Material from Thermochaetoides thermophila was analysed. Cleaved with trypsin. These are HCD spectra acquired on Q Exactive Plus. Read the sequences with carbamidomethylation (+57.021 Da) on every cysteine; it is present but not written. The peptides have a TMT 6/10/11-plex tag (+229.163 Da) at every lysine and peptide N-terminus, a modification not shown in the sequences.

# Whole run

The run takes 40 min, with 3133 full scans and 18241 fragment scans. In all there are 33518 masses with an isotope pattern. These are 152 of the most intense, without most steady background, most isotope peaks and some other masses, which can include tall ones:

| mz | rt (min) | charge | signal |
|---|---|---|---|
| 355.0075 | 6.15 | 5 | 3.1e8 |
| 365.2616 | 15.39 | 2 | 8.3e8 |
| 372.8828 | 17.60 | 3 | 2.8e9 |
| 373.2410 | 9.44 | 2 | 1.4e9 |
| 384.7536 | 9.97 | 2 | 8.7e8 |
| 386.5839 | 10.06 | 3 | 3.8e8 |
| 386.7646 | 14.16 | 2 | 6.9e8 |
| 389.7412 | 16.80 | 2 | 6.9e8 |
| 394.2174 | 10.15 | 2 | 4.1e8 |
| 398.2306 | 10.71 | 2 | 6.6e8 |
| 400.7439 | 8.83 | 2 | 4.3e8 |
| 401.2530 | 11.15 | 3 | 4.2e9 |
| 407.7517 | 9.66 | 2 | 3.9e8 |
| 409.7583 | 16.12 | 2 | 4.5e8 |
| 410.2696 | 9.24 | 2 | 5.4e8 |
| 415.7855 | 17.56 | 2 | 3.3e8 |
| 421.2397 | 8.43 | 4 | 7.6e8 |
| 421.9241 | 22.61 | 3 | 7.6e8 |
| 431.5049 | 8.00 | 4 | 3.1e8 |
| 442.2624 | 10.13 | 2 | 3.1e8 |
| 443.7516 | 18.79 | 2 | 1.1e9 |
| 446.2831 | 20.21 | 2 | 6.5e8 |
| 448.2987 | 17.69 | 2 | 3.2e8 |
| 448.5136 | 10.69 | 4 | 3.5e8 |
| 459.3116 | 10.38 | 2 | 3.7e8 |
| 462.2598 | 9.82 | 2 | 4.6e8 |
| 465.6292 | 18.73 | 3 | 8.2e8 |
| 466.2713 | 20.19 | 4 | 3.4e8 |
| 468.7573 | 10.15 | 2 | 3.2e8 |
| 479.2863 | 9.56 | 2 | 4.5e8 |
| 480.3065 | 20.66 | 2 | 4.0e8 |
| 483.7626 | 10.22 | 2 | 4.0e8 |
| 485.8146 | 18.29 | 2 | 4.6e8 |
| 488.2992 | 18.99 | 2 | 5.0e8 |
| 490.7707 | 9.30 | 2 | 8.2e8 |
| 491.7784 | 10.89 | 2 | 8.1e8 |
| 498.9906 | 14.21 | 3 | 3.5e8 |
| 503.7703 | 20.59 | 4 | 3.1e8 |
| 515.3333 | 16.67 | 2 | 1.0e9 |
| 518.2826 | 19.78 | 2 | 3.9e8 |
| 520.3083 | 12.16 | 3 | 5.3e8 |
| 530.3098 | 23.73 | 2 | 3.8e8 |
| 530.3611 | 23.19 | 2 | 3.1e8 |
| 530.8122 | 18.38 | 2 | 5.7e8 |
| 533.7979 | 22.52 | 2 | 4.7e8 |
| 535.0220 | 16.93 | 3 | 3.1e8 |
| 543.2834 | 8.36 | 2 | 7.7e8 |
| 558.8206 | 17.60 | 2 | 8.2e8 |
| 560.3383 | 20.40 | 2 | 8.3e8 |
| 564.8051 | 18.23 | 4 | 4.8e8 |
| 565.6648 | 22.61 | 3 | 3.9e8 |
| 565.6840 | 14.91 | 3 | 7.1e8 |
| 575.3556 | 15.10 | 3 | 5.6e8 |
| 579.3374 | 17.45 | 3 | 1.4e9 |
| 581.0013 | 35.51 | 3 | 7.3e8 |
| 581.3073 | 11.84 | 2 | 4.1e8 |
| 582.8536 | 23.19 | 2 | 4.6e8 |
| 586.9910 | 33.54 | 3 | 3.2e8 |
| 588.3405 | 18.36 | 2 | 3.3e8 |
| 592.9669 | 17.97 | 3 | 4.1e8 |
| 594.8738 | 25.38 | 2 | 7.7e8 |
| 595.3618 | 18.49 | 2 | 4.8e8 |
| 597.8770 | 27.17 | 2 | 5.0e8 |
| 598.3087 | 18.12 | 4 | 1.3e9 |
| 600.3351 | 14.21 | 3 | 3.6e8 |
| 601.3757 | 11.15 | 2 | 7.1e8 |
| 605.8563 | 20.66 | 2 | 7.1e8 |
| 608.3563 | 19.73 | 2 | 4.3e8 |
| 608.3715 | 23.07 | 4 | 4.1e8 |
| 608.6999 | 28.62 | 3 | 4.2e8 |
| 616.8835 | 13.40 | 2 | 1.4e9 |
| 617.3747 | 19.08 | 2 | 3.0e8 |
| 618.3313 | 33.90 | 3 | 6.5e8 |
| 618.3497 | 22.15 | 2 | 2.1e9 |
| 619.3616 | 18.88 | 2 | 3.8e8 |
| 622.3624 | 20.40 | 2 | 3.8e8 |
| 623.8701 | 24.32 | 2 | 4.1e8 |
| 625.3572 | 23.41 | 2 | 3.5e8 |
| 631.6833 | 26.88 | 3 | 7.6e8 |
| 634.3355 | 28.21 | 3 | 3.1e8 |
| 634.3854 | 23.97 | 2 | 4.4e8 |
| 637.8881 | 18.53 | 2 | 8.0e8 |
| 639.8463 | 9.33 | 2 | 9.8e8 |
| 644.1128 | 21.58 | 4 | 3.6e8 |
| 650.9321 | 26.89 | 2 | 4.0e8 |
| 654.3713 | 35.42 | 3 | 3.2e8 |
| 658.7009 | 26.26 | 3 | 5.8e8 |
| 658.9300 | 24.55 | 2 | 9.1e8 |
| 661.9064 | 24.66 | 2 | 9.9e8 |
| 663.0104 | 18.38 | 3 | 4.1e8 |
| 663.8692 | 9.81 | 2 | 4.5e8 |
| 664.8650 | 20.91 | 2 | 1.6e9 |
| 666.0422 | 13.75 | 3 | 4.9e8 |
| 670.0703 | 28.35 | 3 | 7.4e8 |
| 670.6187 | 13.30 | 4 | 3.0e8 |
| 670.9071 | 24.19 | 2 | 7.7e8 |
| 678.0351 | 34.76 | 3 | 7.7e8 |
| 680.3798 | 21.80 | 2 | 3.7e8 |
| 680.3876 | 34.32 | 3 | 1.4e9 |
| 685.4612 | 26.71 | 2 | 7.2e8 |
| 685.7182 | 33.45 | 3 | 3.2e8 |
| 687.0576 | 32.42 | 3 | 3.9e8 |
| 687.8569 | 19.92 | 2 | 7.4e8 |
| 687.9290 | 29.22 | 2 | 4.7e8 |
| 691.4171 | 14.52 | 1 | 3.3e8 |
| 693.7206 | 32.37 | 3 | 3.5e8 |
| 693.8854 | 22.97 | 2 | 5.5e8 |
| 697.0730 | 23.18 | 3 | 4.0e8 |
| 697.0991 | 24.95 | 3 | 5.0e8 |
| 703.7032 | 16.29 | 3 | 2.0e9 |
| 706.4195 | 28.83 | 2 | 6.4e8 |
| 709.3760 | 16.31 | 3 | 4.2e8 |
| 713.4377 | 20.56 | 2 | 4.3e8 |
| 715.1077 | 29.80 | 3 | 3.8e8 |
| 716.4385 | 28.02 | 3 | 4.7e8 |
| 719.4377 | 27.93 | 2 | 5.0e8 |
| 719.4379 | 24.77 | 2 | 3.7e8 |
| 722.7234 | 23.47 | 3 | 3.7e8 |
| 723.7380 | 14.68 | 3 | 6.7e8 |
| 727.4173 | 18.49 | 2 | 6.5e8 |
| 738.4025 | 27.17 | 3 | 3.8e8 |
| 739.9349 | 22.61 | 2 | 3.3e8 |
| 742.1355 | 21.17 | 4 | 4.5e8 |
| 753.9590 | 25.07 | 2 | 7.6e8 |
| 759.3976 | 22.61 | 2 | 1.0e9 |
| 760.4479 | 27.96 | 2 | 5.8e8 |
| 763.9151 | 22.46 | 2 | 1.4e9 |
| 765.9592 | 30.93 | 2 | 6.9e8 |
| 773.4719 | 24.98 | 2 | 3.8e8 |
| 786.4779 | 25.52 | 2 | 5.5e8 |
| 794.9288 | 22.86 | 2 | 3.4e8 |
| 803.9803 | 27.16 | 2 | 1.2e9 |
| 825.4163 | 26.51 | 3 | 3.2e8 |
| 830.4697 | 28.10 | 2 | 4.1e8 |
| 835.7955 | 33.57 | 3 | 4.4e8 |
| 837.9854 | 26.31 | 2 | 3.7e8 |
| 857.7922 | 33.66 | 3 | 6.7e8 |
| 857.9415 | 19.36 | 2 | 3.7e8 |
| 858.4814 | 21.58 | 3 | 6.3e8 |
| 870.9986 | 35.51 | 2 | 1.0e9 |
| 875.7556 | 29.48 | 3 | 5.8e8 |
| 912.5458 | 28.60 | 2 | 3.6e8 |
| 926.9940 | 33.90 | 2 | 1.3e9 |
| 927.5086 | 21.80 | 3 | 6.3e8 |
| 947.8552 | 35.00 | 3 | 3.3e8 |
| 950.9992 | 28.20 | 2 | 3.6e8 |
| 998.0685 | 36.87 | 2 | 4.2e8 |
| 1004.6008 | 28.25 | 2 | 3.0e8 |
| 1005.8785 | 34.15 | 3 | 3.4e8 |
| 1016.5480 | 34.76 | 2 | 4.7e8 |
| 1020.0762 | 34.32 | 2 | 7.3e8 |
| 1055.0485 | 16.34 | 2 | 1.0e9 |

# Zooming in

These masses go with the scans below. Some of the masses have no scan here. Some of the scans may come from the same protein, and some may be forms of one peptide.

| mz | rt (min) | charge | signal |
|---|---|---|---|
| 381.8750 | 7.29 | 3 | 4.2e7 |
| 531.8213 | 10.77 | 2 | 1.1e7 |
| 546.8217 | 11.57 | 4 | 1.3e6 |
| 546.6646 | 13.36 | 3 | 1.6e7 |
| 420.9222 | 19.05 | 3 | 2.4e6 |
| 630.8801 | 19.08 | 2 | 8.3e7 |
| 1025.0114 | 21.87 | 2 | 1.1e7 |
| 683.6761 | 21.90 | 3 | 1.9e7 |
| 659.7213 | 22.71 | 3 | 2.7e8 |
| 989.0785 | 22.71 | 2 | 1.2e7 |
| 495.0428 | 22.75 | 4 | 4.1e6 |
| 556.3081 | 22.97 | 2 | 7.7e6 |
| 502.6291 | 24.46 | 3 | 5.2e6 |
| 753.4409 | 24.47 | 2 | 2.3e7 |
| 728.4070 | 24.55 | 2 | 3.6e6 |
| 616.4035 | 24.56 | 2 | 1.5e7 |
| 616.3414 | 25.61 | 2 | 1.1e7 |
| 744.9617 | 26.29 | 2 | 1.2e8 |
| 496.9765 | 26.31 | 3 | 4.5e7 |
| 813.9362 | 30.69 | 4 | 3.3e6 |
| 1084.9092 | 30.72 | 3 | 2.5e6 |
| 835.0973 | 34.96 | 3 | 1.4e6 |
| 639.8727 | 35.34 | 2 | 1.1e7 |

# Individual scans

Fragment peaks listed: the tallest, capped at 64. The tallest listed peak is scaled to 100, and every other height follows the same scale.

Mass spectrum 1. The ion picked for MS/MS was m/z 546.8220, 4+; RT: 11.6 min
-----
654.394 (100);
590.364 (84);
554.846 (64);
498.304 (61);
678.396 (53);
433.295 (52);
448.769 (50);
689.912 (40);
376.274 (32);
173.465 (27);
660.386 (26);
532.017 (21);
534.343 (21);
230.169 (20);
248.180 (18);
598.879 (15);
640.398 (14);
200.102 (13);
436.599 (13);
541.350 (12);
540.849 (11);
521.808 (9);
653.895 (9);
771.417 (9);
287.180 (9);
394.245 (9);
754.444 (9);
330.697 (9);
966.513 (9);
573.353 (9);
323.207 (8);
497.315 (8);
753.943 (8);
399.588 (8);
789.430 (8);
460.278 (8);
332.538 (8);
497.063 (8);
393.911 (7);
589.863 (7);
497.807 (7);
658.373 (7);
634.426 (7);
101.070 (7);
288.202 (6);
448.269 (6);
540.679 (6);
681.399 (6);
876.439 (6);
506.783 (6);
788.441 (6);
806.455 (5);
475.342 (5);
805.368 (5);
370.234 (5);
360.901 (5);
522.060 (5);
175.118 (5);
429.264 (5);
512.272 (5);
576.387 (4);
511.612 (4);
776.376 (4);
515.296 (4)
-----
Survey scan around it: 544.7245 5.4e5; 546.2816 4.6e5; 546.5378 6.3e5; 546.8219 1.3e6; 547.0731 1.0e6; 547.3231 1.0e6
Call: KGHDVIAQAQSGTGK
Posterior probability: 99%
Source protein: ATP-dependent RNA helicase eIF4A (CTHT_0067210, G0SGQ7, Chaetomium thermophilum)
Peak annotations: 101.070 [imm(Q)]; 200.102 [internal AQ]; 230.169 [whole tag]; 287.180 [y4-18^2]; 330.697 [y5-18^2]; 332.538 [b5^3]; 370.234 [b6^3]; 376.274 [y1]; 393.911 [b7^3]; 394.245 [b7^3 iso1]; 433.295 [y2]; 436.599 [b8^3]; 448.769 [b4^2]; 460.278 [b9^3]; 498.304 [b5^2]; 534.343 [y3]; 554.846 [b6^2]; 573.353 [y4-18]; 590.364 [b7^2]; 654.394 [b8^2]; 660.386 [y5-18]; 678.396 [y5]; 681.399 [b9-17^2]; 689.912 [b9^2]; 753.943 [b10^2]; 754.444 [b10^2 iso1]; 788.441 [y6-18]; 789.430 [y6-17]; 806.455 [y6]

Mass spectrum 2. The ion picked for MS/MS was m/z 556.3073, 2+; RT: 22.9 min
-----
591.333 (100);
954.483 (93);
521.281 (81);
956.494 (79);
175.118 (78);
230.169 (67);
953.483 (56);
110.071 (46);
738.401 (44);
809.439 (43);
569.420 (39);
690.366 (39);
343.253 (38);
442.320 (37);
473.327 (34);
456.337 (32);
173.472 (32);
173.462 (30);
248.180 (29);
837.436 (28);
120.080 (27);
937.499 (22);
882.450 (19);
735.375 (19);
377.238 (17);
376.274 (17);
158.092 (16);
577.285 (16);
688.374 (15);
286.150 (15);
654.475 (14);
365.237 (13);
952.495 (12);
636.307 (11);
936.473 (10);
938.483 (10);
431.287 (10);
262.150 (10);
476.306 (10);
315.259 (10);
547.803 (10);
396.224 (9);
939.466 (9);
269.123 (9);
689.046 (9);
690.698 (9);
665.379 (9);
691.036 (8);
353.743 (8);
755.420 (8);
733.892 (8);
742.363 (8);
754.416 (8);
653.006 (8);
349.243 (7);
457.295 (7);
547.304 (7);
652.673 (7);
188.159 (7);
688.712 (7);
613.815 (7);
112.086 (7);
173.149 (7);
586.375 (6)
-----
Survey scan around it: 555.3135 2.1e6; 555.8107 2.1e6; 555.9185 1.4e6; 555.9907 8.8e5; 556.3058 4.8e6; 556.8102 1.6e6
Call: FVDFAQR
Posterior probability: 99%
Source protein: WD40 domain-containing protein (CTHT_0026240, G0S6C2, Chaetomium thermophilum)
Peak annotations: 112.086 [imm(R-17)]; 120.080 [imm(F)]; 158.092 [y1-17]; 175.118 [y1]; 230.169 [whole tag]; 286.150 [y2-17]; 349.243 [a1]; 377.238 [b1]; 476.306 [b2]; 521.281 [y4]; 547.304 [precursor-18^2]; 547.803 [precursor-18^2 iso1]; 591.333 [b3]; 636.307 [y5]; 735.375 [y6]; 738.401 [b4]; 809.439 [b5]; 937.499 [b6]

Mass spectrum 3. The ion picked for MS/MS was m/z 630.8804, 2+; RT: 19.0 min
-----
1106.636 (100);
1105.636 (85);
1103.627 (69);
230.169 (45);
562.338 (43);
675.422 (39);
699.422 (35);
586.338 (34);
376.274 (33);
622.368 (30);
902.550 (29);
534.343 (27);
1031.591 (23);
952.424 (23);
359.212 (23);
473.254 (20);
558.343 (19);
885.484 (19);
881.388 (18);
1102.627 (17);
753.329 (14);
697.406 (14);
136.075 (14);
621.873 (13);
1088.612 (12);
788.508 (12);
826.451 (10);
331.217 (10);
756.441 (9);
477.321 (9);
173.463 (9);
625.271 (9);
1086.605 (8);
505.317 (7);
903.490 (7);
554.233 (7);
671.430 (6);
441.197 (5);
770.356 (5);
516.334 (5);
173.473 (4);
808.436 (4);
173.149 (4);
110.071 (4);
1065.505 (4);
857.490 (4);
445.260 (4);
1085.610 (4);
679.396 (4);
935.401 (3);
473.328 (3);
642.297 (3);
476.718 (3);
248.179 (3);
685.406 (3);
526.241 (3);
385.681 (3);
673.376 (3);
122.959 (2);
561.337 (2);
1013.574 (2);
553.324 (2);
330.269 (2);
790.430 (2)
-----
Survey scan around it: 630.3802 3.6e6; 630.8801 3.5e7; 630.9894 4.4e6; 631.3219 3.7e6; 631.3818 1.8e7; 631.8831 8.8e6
Call: ENLLGEK
Posterior probability: 99%
Source protein: Short/branched chain specific acyl-CoA dehydrogenase, mitochondrial (CTHT_0037110, G0S7P9, Chaetomium thermophilum)
Peak annotations: 230.169 [whole tag]; 331.217 [a1]; 359.212 [b1]; 376.274 [y1]; 445.260 [a2]; 473.254 [b2]; 505.317 [y2]; 558.343 [a3]; 562.338 [y3]; 586.338 [b3]; 621.873 [precursor-18^2]; 622.368 [precursor-17^2]; 671.430 [a4]; 675.422 [y4]; 699.422 [b4]; 756.441 [b5]; 788.508 [y5]; 857.490 [a6]; 885.484 [b6]; 902.550 [y6]

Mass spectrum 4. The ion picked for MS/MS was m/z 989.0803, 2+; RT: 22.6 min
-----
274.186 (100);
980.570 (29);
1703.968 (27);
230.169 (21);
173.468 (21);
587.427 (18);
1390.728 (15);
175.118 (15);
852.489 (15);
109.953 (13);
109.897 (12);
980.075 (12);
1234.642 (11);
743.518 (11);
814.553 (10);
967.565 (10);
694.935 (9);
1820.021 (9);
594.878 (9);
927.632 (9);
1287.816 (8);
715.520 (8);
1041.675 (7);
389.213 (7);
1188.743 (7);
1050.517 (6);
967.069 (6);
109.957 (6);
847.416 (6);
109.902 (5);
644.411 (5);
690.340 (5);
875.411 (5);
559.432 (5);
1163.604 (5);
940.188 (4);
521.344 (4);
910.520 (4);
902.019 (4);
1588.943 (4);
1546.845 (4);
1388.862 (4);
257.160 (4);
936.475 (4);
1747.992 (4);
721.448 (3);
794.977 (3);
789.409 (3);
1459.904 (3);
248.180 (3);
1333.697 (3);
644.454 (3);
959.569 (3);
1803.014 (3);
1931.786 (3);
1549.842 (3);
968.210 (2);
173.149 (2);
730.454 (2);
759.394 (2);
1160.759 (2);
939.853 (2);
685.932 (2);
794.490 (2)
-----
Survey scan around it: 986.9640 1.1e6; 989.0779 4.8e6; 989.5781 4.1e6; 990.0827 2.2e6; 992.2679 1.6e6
Call: KGVAINFVTAEDVR
Posterior probability: 99%
Source protein: ATP-dependent RNA helicase eIF4A (CTHT_0067210, G0SGQ7, Chaetomium thermophilum)
Peak annotations: 175.118 [y1]; 230.169 [whole tag]; 257.160 [y2-17]; 274.186 [y2]; 389.213 [y3]; 559.432 [a1]; 587.427 [b1]; 594.878 [b7^2]; 644.411 [b8^2]; 644.454 [b2]; 685.932 [b9-18^2]; 690.340 [y6]; 694.935 [b9^2]; 715.520 [a3]; 721.448 [b10-18^2]; 730.454 [b10^2]; 743.518 [b3]; 789.409 [y7]; 794.977 [b11^2]; 814.553 [b4]; 852.489 [b12^2]; 902.019 [b13^2]; 927.632 [b5]; 936.475 [y8]; 980.075 [precursor-18^2]; 980.570 [precursor-17^2]; 1041.675 [b6]; 1050.517 [y9]; 1160.759 [a7]; 1163.604 [y10]; 1188.743 [b7]; 1234.642 [y11]; 1287.816 [b8]; 1333.697 [y12]; 1388.862 [b9]; 1390.728 [y13]; 1459.904 [b10]; 1588.943 [b11]; 1703.968 [b12]

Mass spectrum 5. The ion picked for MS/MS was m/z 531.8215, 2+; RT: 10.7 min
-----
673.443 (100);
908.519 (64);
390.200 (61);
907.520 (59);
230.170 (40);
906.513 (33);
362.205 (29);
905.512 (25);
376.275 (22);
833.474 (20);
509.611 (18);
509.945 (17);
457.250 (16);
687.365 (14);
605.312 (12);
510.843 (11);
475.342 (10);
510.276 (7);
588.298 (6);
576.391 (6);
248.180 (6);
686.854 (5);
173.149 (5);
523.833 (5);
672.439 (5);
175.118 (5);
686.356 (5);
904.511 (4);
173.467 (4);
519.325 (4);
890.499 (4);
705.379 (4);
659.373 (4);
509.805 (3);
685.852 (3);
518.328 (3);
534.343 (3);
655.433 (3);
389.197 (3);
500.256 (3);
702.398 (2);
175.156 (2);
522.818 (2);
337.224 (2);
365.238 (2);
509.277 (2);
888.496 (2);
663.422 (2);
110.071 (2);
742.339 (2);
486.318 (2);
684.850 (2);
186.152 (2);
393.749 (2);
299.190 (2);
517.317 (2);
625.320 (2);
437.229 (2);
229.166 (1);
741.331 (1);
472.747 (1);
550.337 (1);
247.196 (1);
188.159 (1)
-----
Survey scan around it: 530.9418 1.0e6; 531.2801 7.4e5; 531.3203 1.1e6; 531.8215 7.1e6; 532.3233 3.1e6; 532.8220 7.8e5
Call: not identified

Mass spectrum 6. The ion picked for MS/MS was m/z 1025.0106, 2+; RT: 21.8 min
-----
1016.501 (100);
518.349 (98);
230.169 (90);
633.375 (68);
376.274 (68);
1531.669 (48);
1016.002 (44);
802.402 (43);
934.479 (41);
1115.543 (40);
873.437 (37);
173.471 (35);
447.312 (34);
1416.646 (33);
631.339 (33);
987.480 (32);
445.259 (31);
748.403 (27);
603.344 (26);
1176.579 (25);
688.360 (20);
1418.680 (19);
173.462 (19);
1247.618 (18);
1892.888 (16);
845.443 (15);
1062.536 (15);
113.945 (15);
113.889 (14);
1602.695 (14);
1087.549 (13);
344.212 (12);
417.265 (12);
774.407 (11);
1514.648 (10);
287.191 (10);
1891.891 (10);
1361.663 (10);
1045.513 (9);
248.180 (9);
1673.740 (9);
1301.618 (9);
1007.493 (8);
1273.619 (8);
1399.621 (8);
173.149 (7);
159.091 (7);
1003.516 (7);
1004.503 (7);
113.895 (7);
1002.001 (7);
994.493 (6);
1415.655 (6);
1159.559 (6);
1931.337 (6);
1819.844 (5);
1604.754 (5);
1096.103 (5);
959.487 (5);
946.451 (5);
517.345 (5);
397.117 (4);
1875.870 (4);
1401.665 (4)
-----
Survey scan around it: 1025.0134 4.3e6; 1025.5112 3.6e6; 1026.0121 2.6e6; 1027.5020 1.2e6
Call: GGTWGNANQWDDAAK
Posterior probability: 99%
Source protein: N-acetylmuramoyl-L-alanine amidase (CTHT_0004320, G0RZV3, Chaetomium thermophilum)
Peak annotations: 159.091 [imm(W)]; 230.169 [whole tag]; 287.191 [b1]; 344.212 [b2]; 376.274 [y1]; 417.265 [a3]; 445.259 [b3]; 447.312 [y2]; 518.349 [y3]; 603.344 [a4]; 631.339 [b4]; 633.375 [y4]; 688.360 [b5]; 748.403 [y5]; 774.407 [a6]; 802.402 [b6]; 845.443 [a7]; 873.437 [b7]; 934.479 [y6]; 959.487 [a8]; 987.480 [b8]; 1016.002 [precursor-18^2]; 1016.501 [precursor-17^2]; 1045.513 [y7-17]; 1062.536 [y7]; 1087.549 [a9]; 1115.543 [b9]; 1159.559 [y8-17]; 1176.579 [y8]; 1247.618 [y9]; 1273.619 [a10]; 1301.618 [b10]; 1361.663 [y10]; 1399.621 [b11-17]; 1401.665 [y11-17]; 1416.646 [b11]; 1418.680 [y11]; 1514.648 [b12-17]; 1531.669 [b12]; 1602.695 [b13]; 1604.754 [y12]; 1673.740 [b14]

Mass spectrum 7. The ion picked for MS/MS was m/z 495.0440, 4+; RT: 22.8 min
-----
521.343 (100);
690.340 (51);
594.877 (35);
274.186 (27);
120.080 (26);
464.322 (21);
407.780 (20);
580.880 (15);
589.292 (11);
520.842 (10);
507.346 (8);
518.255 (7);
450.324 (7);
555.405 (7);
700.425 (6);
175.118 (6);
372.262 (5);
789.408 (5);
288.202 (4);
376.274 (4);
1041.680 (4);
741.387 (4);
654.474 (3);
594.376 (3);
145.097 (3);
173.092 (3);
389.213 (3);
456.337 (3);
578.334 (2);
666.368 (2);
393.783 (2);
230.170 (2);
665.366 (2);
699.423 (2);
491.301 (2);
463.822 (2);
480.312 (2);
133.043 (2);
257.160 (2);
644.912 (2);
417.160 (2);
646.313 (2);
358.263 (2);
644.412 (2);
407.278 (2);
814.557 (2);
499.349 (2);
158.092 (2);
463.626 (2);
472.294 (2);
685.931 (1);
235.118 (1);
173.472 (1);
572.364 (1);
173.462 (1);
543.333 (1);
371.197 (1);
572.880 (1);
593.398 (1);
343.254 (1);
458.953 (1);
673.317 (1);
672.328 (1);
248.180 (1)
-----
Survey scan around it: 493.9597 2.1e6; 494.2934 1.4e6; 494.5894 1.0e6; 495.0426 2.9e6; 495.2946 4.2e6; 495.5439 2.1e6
Same neutral mass as scan 4, in a different charge state and at about the same time. Shared peaks include scan 4's b6, b7^2, b8^2, y1, y2, y3, y6 and y7.
Call: KGVAINFVTAEDVR
Posterior probability: 99%
Source protein: ATP-dependent RNA helicase eIF4A (CTHT_0067210, G0SGQ7, Chaetomium thermophilum)
Peak annotations: 120.080 [imm(F)]; 145.097 [internal TA-28]; 158.092 [y1-17]; 173.092 [internal TA]; 175.118 [y1]; 230.170 [whole tag]; 257.160 [y2-17]; 274.186 [y2]; 372.262 [b3^2]; 389.213 [y3]; 407.780 [b4^2]; 417.160 [internal TAED]; 464.322 [b5^2]; 518.255 [y4]; 521.343 [b6^2]; 589.292 [y5]; 594.877 [b7^2]; 644.412 [b8^2]; 644.912 [b8^2 iso1]; 672.328 [y6-18]; 673.317 [y6-17]; 685.931 [b9-18^2]; 690.340 [y6]; 789.408 [y7]; 814.557 [b4]; 1041.680 [b6]
Apparently also in the isolation window: LLVVCSSDK, charge 3, m/z 493.62; its peaks: 376.274 [y1]; 456.337 [b2]; 491.301 [y2]; 555.405 [b3]; 578.334 [y3]; 654.474 [b4]; 665.366 [y4]

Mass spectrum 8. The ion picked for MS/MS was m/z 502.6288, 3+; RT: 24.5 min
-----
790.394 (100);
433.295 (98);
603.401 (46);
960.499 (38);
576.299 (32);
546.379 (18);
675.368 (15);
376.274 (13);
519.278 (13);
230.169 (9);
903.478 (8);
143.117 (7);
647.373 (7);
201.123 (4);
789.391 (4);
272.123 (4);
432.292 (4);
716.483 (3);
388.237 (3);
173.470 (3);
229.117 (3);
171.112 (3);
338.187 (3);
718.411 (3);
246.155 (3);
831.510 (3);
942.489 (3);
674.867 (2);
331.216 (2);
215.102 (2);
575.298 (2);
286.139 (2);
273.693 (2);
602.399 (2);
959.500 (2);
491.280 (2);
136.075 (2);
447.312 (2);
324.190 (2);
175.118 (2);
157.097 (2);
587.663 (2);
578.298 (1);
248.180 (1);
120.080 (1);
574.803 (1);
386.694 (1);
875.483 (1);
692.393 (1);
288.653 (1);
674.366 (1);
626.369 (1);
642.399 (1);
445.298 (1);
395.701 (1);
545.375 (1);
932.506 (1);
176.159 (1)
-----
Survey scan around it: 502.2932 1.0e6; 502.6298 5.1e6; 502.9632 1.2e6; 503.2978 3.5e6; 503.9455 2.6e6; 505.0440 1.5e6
Call: TGMGVDLGLGK
Posterior probability: 99%
Source protein: MYND-type domain-containing protein (CTHT_0062990, G0SE98, Chaetomium thermophilum)
Peak annotations: 143.117 [internal LG-28]; 157.097 [internal GV]; 171.112 [internal LG]; 201.123 [internal DL-28]; 215.102 [internal VD]; 229.117 [internal DL]; 230.169 [whole tag]; 272.123 [internal GVD]; 273.693 [y3^2]; 286.139 [internal DLG]; 331.216 [b1]; 376.274 [y1]; 388.237 [b2]; 433.295 [y2]; 491.280 [a3]; 519.278 [b3]; 546.379 [y3]; 576.299 [b4]; 603.401 [y4]; 647.373 [a5]; 675.368 [b5]; 716.483 [y5]; 790.394 [b6]; 831.510 [y6]; 875.483 [a7]; 903.478 [b7]; 932.506 [a8]; 942.489 [b8-18]; 960.499 [b8]

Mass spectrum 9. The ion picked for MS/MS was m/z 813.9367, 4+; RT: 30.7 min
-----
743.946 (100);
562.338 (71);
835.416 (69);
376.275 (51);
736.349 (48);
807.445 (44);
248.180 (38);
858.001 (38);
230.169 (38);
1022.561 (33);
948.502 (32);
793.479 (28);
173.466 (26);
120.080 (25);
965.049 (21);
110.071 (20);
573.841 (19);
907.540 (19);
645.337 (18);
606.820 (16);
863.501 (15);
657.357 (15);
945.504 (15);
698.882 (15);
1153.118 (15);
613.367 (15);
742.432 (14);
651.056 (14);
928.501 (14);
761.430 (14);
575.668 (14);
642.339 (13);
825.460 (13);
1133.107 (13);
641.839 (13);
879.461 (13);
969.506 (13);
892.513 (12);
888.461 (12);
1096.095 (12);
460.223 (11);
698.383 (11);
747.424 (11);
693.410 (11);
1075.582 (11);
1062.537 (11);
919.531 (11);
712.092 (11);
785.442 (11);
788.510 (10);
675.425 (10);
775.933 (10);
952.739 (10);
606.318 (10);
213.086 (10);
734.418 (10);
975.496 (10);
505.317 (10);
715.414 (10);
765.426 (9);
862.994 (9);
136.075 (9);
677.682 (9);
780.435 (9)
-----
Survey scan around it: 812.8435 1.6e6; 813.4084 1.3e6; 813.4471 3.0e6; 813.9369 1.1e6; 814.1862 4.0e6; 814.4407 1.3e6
Relative to scan 3, this peptide measures about 1991.97 Da heavier. The peaks in common include scan 3's y1, y2, y3, y4 and y5.
Call: ASSTCVLNFDDVEVPKEN[Deamidated]LLGEK
Posterior probability: 95%
Source protein: Short/branched chain specific acyl-CoA dehydrogenase, mitochondrial (CTHT_0037110, G0S7P9, Chaetomium thermophilum)
Peak annotations: 120.080 [imm(F)]; 230.169 [whole tag]; 376.275 [y1]; 505.317 [y2]; 562.338 [y3]; 675.425 [y4]; 715.414 [internal KEN[Deamidated]L]; 736.349 [b5]; 743.946 [y9^2]; 788.510 [y5]; 793.479 [y10^2]; 835.416 [b6]; 858.001 [y11^2]; 907.540 [y12^2]; 948.502 [b7]; 965.049 [y13^2]; 1022.561 [y14^2]; 1062.537 [b8]; 1096.095 [y15^2]; 1153.118 [y16^2]

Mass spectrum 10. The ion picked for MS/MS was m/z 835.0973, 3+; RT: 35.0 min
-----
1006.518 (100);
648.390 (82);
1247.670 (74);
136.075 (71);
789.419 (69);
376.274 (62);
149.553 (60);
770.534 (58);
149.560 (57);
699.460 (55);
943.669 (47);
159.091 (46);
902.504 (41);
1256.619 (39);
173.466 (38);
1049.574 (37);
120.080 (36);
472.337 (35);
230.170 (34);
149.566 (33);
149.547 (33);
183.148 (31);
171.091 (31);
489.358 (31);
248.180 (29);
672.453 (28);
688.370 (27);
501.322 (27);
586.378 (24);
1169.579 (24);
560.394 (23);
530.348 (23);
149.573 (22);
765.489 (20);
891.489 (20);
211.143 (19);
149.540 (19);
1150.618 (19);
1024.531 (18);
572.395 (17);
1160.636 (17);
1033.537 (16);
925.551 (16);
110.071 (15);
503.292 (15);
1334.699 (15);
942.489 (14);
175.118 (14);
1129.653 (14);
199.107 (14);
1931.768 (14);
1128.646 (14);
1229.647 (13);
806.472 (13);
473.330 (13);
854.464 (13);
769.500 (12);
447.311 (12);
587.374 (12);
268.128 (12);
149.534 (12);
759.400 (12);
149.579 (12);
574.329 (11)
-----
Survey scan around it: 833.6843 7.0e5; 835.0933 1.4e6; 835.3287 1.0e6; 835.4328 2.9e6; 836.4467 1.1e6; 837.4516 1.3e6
Call: VTAFWGDYSPTFLTNALQSR
Posterior probability: 99%
Source protein: Acyltransferase MbtK/IucB-like conserved domain-containing protein (CTHT_0021050, G0S3H4, Chaetomium thermophilum)
Peak annotations: 120.080 [imm(F)]; 136.075 [imm(Y)]; 159.091 [imm(W)]; 175.118 [y1]; 199.107 [internal PT]; 230.170 [whole tag]; 473.330 [a3]; 501.322 [b3]; 503.292 [y4]; 574.329 [y5]; 648.390 [b4]; 688.370 [y6]; 789.419 [y7]; 891.489 [b6]; 902.504 [y8]; 1006.518 [b7]; 1049.574 [y9]; 1150.618 [y10]; 1169.579 [b8]; 1247.670 [y11]; 1256.619 [b9]; 1334.699 [y12]

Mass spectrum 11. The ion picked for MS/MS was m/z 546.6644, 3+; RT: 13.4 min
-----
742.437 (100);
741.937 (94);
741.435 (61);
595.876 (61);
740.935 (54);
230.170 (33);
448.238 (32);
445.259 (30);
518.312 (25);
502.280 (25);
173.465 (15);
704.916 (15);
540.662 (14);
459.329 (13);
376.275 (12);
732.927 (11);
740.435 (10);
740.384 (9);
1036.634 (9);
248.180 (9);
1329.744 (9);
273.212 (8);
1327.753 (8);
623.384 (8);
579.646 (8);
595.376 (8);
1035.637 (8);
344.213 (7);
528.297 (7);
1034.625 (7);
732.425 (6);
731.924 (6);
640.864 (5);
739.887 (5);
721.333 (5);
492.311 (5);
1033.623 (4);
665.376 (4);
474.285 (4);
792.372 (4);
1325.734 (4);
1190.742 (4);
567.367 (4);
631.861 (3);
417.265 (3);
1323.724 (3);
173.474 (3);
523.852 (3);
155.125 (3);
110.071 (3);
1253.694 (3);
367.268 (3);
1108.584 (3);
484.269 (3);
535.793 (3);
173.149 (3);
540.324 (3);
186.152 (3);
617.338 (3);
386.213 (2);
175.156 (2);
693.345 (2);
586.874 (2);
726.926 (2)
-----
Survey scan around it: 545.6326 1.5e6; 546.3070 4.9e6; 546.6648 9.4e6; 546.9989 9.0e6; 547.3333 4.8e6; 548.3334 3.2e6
Call: W[Dioxidation]GSEALKK
Posterior probability: 90%
Source protein: Short/branched chain specific acyl-CoA dehydrogenase, mitochondrial (CTHT_0037110, G0S7P9, Chaetomium thermophilum)
Peak annotations: 230.170 [whole tag]; 367.268 [y2^2]; 376.275 [y1]; 448.238 [b1]; 459.329 [y4^2]; 523.852 [y5^2]; 540.662 [precursor-18^3]; 567.367 [y6^2]; 586.874 [y7-18^2]; 595.876 [y7^2]; 631.861 [b7^2]; 721.333 [b4]; 792.372 [b5]; 1190.742 [y7]

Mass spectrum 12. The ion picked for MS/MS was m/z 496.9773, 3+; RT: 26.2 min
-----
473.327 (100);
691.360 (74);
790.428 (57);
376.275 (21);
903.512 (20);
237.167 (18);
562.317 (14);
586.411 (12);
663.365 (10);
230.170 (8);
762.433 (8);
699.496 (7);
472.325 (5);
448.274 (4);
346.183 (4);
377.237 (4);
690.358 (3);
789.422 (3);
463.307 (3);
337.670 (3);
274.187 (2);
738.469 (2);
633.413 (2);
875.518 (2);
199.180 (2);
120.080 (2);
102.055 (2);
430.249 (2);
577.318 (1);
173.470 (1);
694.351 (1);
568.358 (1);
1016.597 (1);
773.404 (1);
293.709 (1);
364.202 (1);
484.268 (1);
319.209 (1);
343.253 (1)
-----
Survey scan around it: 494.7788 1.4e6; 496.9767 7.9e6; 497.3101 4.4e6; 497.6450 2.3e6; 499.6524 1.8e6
Call: FANEVILPK
Posterior probability: 99%
Source protein: Short/branched chain specific acyl-CoA dehydrogenase, mitochondrial (CTHT_0037110, G0S7P9, Chaetomium thermophilum)
Peak annotations: 102.055 [imm(E)]; 120.080 [imm(F)]; 230.170 [whole tag]; 237.167 [y2^2]; 293.709 [y3^2]; 376.275 [y1]; 377.237 [b1]; 448.274 [b2]; 473.327 [y2]; 562.317 [b3]; 586.411 [y3]; 663.365 [a4]; 691.360 [b4]; 699.496 [y4]; 762.433 [a5]; 773.404 [b5-17]; 790.428 [b5]; 875.518 [a6]; 903.512 [b6]; 1016.597 [b7]

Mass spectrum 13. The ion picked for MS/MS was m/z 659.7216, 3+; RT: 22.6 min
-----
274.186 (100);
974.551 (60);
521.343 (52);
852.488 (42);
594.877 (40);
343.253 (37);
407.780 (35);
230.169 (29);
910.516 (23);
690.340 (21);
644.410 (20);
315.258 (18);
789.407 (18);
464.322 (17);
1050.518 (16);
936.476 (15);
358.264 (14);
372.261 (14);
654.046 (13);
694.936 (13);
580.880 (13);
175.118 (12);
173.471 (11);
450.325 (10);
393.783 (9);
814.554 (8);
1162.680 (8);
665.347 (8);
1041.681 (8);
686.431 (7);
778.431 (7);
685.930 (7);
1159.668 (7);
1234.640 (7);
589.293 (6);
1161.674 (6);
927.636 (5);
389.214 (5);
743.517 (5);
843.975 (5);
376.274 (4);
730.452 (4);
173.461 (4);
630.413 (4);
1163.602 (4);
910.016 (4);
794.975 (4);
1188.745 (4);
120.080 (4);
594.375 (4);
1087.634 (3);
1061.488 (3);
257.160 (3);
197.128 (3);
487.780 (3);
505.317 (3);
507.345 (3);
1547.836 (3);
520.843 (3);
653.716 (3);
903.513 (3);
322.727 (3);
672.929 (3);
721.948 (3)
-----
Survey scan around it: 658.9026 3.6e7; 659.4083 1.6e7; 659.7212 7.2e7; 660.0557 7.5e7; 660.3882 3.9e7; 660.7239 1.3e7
Same neutral mass as scan 4, at another charge and at about the same time. The peaks in common include scan 4's y2, y3, y6, y7, y8, y9, y10 and y11.
Call: KGVAINFVTAEDVR
Posterior probability: 99%
Source protein: ATP-dependent RNA helicase eIF4A (CTHT_0067210, G0SGQ7, Chaetomium thermophilum)
Peak annotations: 120.080 [imm(F)]; 175.118 [y1]; 230.169 [whole tag]; 257.160 [y2-17]; 274.186 [y2]; 322.727 [b2^2]; 372.261 [b3^2]; 389.214 [y3]; 407.780 [b4^2]; 464.322 [b5^2]; 521.343 [b6^2]; 589.293 [y5]; 594.877 [b7^2]; 644.410 [b8^2]; 653.716 [precursor-18^3]; 654.046 [precursor-17^3]; 685.930 [b9-18^2]; 686.431 [b9-18^2 iso1]; 690.340 [y6]; 694.936 [b9^2]; 730.452 [b10^2]; 743.517 [b3]; 789.407 [y7]; 794.975 [b11^2]; 814.554 [b4]; 843.975 [b12-17^2]; 852.488 [b12^2]; 927.636 [b5]; 936.476 [y8]; 1041.681 [b6]; 1050.518 [y9]; 1163.602 [y10]; 1188.745 [b7]; 1234.640 [y11]

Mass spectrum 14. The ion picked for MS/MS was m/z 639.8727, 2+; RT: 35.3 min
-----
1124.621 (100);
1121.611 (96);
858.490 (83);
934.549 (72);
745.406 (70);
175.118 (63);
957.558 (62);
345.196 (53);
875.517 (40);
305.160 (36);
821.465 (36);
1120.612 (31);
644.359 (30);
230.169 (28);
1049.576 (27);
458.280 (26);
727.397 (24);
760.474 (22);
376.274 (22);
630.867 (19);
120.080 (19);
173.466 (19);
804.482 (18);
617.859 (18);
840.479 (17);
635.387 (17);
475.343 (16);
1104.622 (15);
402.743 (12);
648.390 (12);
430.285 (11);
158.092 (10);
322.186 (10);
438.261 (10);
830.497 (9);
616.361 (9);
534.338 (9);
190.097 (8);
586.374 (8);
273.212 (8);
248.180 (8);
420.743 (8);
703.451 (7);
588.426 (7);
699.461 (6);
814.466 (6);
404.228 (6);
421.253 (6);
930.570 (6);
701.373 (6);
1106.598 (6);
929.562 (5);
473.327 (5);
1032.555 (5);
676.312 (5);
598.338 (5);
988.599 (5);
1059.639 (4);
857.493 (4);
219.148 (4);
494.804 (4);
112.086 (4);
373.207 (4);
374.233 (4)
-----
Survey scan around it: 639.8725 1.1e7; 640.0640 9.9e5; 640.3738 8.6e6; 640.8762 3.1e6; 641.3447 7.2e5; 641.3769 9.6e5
Call: DLWTLVFR
Posterior probability: 99%
Source protein: Uncharacterized protein (CTHT_0070270, G0SHJ8, Chaetomium thermophilum)
Peak annotations: 112.086 [imm(R-17)]; 120.080 [imm(F)]; 158.092 [y1-17]; 175.118 [y1]; 230.169 [whole tag]; 305.160 [y2-17]; 322.186 [y2]; 345.196 [b1]; 404.228 [y3-17]; 421.253 [y3]; 430.285 [a2]; 458.280 [b2]; 534.338 [y4]; 616.361 [a3]; 630.867 [precursor-18^2]; 635.387 [y5]; 644.359 [b3]; 727.397 [b4-18]; 745.406 [b4]; 821.465 [y6]; 830.497 [a5]; 840.479 [b5-18]; 858.490 [b5]; 929.562 [a6]; 930.570 [a6 iso1]; 934.549 [y7]; 957.558 [b6]; 1104.622 [b7]

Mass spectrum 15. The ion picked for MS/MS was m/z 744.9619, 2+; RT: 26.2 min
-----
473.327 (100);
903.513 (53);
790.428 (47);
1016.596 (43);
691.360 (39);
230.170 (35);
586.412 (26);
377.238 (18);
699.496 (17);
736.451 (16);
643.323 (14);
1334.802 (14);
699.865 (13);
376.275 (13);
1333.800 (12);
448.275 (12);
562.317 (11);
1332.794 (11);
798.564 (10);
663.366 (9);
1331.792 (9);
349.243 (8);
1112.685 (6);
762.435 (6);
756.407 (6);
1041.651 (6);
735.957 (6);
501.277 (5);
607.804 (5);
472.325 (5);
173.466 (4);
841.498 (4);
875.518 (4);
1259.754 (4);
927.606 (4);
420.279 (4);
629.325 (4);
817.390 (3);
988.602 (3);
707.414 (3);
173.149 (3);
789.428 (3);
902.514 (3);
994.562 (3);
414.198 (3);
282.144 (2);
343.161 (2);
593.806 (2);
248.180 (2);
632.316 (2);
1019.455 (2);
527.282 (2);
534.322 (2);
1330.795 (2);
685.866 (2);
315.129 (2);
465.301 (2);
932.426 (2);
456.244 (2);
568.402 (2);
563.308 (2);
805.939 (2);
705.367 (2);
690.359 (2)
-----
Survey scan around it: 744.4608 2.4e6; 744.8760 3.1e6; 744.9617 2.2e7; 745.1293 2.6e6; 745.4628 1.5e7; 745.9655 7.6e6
Same neutral mass as scan 12, in a different charge state and at about the same time. The peaks in common include that scan's b4, b5, b6, b7, y1, y2, y3 and y4.
Call: FANEVILPK
Posterior probability: 99%
Source protein: Short/branched chain specific acyl-CoA dehydrogenase, mitochondrial (CTHT_0037110, G0S7P9, Chaetomium thermophilum)
Peak annotations: 230.170 [whole tag]; 315.129 [internal ANE]; 343.161 [internal NEV]; 349.243 [a1]; 376.275 [y1]; 377.238 [b1]; 414.198 [internal ANEV]; 420.279 [a2]; 448.275 [b2]; 456.244 [internal NEVI]; 473.327 [y2]; 534.322 [a3]; 562.317 [b3]; 568.402 [y3-18]; 586.412 [y3]; 663.366 [a4]; 691.360 [b4]; 699.496 [y4]; 735.957 [precursor-18^2]; 736.451 [precursor-17^2]; 762.435 [a5]; 790.428 [b5]; 798.564 [y5]; 875.518 [a6]; 903.513 [b6]; 927.606 [y6]; 988.602 [a7]; 1016.596 [b7]; 1041.651 [y7]; 1112.685 [y8]

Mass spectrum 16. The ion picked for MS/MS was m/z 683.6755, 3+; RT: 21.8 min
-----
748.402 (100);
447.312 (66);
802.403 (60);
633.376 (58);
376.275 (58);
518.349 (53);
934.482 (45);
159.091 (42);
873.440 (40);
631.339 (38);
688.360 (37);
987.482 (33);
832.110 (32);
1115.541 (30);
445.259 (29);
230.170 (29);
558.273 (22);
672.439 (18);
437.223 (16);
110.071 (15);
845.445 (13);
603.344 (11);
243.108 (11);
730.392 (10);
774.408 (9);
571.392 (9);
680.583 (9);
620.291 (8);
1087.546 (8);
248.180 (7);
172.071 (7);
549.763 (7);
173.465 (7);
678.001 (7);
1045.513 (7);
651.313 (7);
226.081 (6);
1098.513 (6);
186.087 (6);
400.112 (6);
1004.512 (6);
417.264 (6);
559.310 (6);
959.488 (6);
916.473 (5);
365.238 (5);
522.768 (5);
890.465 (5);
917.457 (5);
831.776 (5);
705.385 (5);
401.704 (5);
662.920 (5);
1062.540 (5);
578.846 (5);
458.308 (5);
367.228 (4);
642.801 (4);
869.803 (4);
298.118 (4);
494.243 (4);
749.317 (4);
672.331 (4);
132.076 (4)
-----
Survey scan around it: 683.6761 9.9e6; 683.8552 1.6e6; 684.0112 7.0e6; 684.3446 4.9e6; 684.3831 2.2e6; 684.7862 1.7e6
The same neutral mass as scan 6, at another charge and at about the same time. Recurring here: scan 6's b9, y1, y2, y3, y4, y5, y6 and y7.
Call: GGTWGNANQWDDAAK
Posterior probability: 99%
Source protein: N-acetylmuramoyl-L-alanine amidase (CTHT_0004320, G0RZV3, Chaetomium thermophilum)
Peak annotations: 159.091 [imm(W)]; 172.071 [internal GN]; 186.087 [internal NA]; 230.170 [whole tag]; 243.108 [internal NQ]; 376.275 [y1]; 417.264 [a3]; 445.259 [b3]; 447.312 [y2]; 518.349 [y3]; 522.768 [y7-18^2]; 603.344 [a4]; 631.339 [b4]; 633.376 [y4]; 672.331 [y10-18^2]; 678.001 [precursor-17^3]; 688.360 [b5]; 730.392 [y5-18]; 748.402 [y5]; 774.408 [a6]; 802.403 [b6]; 845.445 [a7]; 873.440 [b7]; 916.473 [y6-18]; 917.457 [y6-17]; 934.482 [y6]; 959.488 [a8]; 987.482 [b8]; 1045.513 [y7-17]; 1062.540 [y7]; 1087.546 [a9]; 1098.513 [b9-17]; 1115.541 [b9]

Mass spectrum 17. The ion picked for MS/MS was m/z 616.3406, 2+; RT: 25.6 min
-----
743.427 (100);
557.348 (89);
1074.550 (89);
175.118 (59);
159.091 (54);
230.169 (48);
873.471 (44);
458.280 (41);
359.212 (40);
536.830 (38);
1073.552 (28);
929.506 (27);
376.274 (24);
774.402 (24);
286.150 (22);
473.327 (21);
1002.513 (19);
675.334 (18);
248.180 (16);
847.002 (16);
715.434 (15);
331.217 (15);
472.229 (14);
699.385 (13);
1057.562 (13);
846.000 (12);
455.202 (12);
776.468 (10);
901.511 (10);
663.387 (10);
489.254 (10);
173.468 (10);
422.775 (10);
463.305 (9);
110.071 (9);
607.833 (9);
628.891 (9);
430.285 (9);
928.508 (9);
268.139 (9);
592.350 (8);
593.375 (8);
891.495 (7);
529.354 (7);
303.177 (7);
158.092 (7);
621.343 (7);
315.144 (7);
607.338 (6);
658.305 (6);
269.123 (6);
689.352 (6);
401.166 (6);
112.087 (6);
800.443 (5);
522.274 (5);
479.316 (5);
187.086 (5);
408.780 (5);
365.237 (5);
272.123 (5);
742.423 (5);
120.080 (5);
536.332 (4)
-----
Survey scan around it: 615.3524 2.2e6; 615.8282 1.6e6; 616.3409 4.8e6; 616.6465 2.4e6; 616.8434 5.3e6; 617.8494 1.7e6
Call: EVVWWQR
Posterior probability: 99%
Source protein: Peroxin 22-like protein (CTHT_0007180, G0RYM1, Chaetomium thermophilum)
Peak annotations: 112.087 [imm(R-17)]; 158.092 [y1-17]; 159.091 [imm(W)]; 175.118 [y1]; 230.169 [whole tag]; 286.150 [y2-17]; 303.177 [y2]; 315.144 [internal WQ]; 331.217 [a1]; 359.212 [b1]; 430.285 [a2]; 458.280 [b2]; 472.229 [y3-17]; 489.254 [y3]; 529.354 [a3]; 557.348 [b3]; 607.338 [precursor-18^2]; 607.833 [precursor-17^2]; 658.305 [y4-17]; 675.334 [y4]; 715.434 [a4]; 743.427 [b4]; 774.402 [y5]; 873.471 [y6]; 901.511 [a5]; 929.506 [b5]; 1057.562 [b6]

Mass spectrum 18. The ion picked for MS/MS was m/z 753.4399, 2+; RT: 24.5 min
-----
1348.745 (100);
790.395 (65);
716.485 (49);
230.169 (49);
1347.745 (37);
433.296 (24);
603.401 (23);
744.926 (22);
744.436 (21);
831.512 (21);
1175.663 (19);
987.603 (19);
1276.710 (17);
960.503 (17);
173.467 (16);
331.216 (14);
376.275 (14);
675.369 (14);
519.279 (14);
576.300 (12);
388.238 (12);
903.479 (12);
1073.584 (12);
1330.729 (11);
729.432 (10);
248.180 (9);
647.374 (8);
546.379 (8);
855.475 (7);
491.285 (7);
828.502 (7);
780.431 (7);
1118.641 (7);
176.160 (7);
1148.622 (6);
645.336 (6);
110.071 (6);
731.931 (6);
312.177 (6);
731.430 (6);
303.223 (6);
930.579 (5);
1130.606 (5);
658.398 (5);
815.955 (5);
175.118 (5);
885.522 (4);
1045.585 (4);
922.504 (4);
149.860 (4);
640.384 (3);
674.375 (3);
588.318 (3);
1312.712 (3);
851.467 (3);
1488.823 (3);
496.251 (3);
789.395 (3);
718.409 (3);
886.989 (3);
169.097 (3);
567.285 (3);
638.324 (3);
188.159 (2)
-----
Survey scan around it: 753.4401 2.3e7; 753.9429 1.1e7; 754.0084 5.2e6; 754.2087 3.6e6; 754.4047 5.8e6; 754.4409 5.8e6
Same neutral mass as scan 8, in a different charge state and at about the same time. Recurring here: that scan's b7, b8, y1, y2, y3, y4, y5 and y6.
Call: TGMGVDLGLGK
Posterior probability: 99%
Source protein: MYND-type domain-containing protein (CTHT_0062990, G0SE98, Chaetomium thermophilum)
Peak annotations: 230.169 [whole tag]; 303.223 [a1]; 331.216 [b1]; 376.275 [y1]; 388.238 [b2]; 433.296 [y2]; 491.285 [a3]; 519.279 [b3]; 546.379 [y3]; 576.300 [b4]; 603.401 [y4]; 647.374 [a5]; 675.369 [b5]; 716.485 [y5]; 744.436 [precursor-18^2]; 744.926 [precursor-17^2]; 790.395 [b6]; 831.512 [y6]; 903.479 [b7]; 930.579 [y7]; 960.503 [b8]; 987.603 [y8]; 1045.585 [a9]; 1073.584 [b9]; 1118.641 [y9]; 1130.606 [b10]; 1175.663 [y10]

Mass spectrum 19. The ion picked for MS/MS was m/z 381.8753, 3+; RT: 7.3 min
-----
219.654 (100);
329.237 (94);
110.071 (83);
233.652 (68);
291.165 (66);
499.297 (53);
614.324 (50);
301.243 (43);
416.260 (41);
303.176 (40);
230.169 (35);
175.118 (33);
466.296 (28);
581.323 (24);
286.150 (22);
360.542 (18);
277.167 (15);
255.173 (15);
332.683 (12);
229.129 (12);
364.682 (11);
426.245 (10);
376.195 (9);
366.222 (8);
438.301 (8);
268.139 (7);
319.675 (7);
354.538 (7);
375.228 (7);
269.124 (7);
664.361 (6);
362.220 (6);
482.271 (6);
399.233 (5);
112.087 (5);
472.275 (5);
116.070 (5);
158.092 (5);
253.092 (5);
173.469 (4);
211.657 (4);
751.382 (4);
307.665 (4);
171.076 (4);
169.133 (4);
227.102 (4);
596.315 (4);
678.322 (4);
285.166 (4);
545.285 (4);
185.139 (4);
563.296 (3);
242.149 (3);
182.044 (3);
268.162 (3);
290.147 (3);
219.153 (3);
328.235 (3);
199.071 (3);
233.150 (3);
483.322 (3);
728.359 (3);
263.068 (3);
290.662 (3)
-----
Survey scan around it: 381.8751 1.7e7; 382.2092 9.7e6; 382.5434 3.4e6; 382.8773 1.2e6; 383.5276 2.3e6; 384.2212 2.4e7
Call: VHDM[Oxidation]IQR
Posterior probability: 99%
Source protein: ATP-dependent RNA helicase eIF4A (CTHT_0067210, G0SGQ7, Chaetomium thermophilum)
Peak annotations: 110.071 [imm(H)]; 112.087 [imm(R-17)]; 158.092 [y1-17]; 175.118 [y1]; 230.169 [whole tag]; 233.652 [b2^2]; 242.149 [internal IQ]; 253.092 [internal HD]; 263.068 [internal DM[Oxidation]]; 285.166 [y2-18]; 286.150 [y2-17]; 291.165 [b3^2]; 301.243 [a1]; 303.176 [y2]; 329.237 [b1]; 360.542 [precursor-64^3]; 364.682 [b4^2]; 399.233 [y3-17]; 416.260 [y3]; 438.301 [a2]; 466.296 [b2]; 499.297 [y4-64]; 545.285 [y4-18]; 563.296 [y4]; 581.323 [b3]; 614.324 [y5-64]; 664.361 [b4-64]; 678.322 [y5]; 728.359 [b4]; 751.382 [y6-64]

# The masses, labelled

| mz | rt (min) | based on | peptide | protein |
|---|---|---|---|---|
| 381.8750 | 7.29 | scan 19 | VHDM[Oxidation]IQR | ATP-dependent RNA helicase eIF4A (G0SGQ7) |
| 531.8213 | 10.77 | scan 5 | no label | - |
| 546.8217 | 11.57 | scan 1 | KGHDVIAQAQSGTGK | ATP-dependent RNA helicase eIF4A (G0SGQ7) |
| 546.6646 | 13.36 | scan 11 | W[Dioxidation]GSEALKK | Short/branched chain specific acyl-CoA dehydrogenase, mitochondrial (G0S7P9) |
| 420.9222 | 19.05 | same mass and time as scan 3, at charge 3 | ENLLGEK | Short/branched chain specific acyl-CoA dehydrogenase, mitochondrial (G0S7P9) |
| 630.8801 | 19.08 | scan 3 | ENLLGEK | Short/branched chain specific acyl-CoA dehydrogenase, mitochondrial (G0S7P9) |
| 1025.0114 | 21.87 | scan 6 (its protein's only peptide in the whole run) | GGTWGNANQWDDAAK | N-acetylmuramoyl-L-alanine amidase (G0RZV3) (rests on one peptide) |
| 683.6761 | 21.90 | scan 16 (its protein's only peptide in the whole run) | GGTWGNANQWDDAAK | N-acetylmuramoyl-L-alanine amidase (G0RZV3) (rests on one peptide) |
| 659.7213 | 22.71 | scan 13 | KGVAINFVTAEDVR | ATP-dependent RNA helicase eIF4A (G0SGQ7) |
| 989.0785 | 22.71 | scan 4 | KGVAINFVTAEDVR | ATP-dependent RNA helicase eIF4A (G0SGQ7) |
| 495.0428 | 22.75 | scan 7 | KGVAINFVTAEDVR | ATP-dependent RNA helicase eIF4A (G0SGQ7) |
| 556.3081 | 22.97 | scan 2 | FVDFAQR | WD40 domain-containing protein (G0S6C2) |
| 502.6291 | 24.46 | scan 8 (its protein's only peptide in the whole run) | TGMGVDLGLGK | MYND-type domain-containing protein (G0SE98) (rests on one peptide) |
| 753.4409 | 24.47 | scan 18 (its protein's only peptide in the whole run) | TGMGVDLGLGK | MYND-type domain-containing protein (G0SE98) (rests on one peptide) |
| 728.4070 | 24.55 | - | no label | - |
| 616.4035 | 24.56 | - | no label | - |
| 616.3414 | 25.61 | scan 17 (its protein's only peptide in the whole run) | EVVWWQR | Peroxin 22-like protein (G0RYM1) (rests on one peptide) |
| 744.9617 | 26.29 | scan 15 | FANEVILPK | Short/branched chain specific acyl-CoA dehydrogenase, mitochondrial (G0S7P9) |
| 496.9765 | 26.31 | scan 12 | FANEVILPK | Short/branched chain specific acyl-CoA dehydrogenase, mitochondrial (G0S7P9) |
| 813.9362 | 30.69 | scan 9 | ASSTCVLNFDDVEVPKEN[Deamidated]LLGEK | Short/branched chain specific acyl-CoA dehydrogenase, mitochondrial (G0S7P9) |
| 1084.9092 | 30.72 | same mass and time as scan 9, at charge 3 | ASSTCVLNFDDVEVPKEN[Deamidated]LLGEK | Short/branched chain specific acyl-CoA dehydrogenase, mitochondrial (G0S7P9) |
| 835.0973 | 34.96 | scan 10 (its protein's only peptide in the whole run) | VTAFWGDYSPTFLTNALQSR | Acyltransferase MbtK/IucB-like conserved domain-containing protein (G0S3H4) (rests on one peptide) |
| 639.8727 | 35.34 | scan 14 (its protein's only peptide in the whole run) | DLWTLVFR | Uncharacterized protein (G0SHJ8) (rests on one peptide) |

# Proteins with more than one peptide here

- Scans 1, 4, 7, 13 and 19: 3 peptides of ATP-dependent RNA helicase eIF4A (CTHT_0067210, G0SGQ7, Chaetomium thermophilum). These scans cover residues 60-74, 153-159 and 360-373 of its 397 residues.
- Scans 3, 9, 11, 12 and 15: 4 peptides of Short/branched chain specific acyl-CoA dehydrogenase, mitochondrial (CTHT_0037110, G0S7P9, Chaetomium thermophilum). These scans cover residues 72-80, 154-161 and 258-280 of its 436 residues.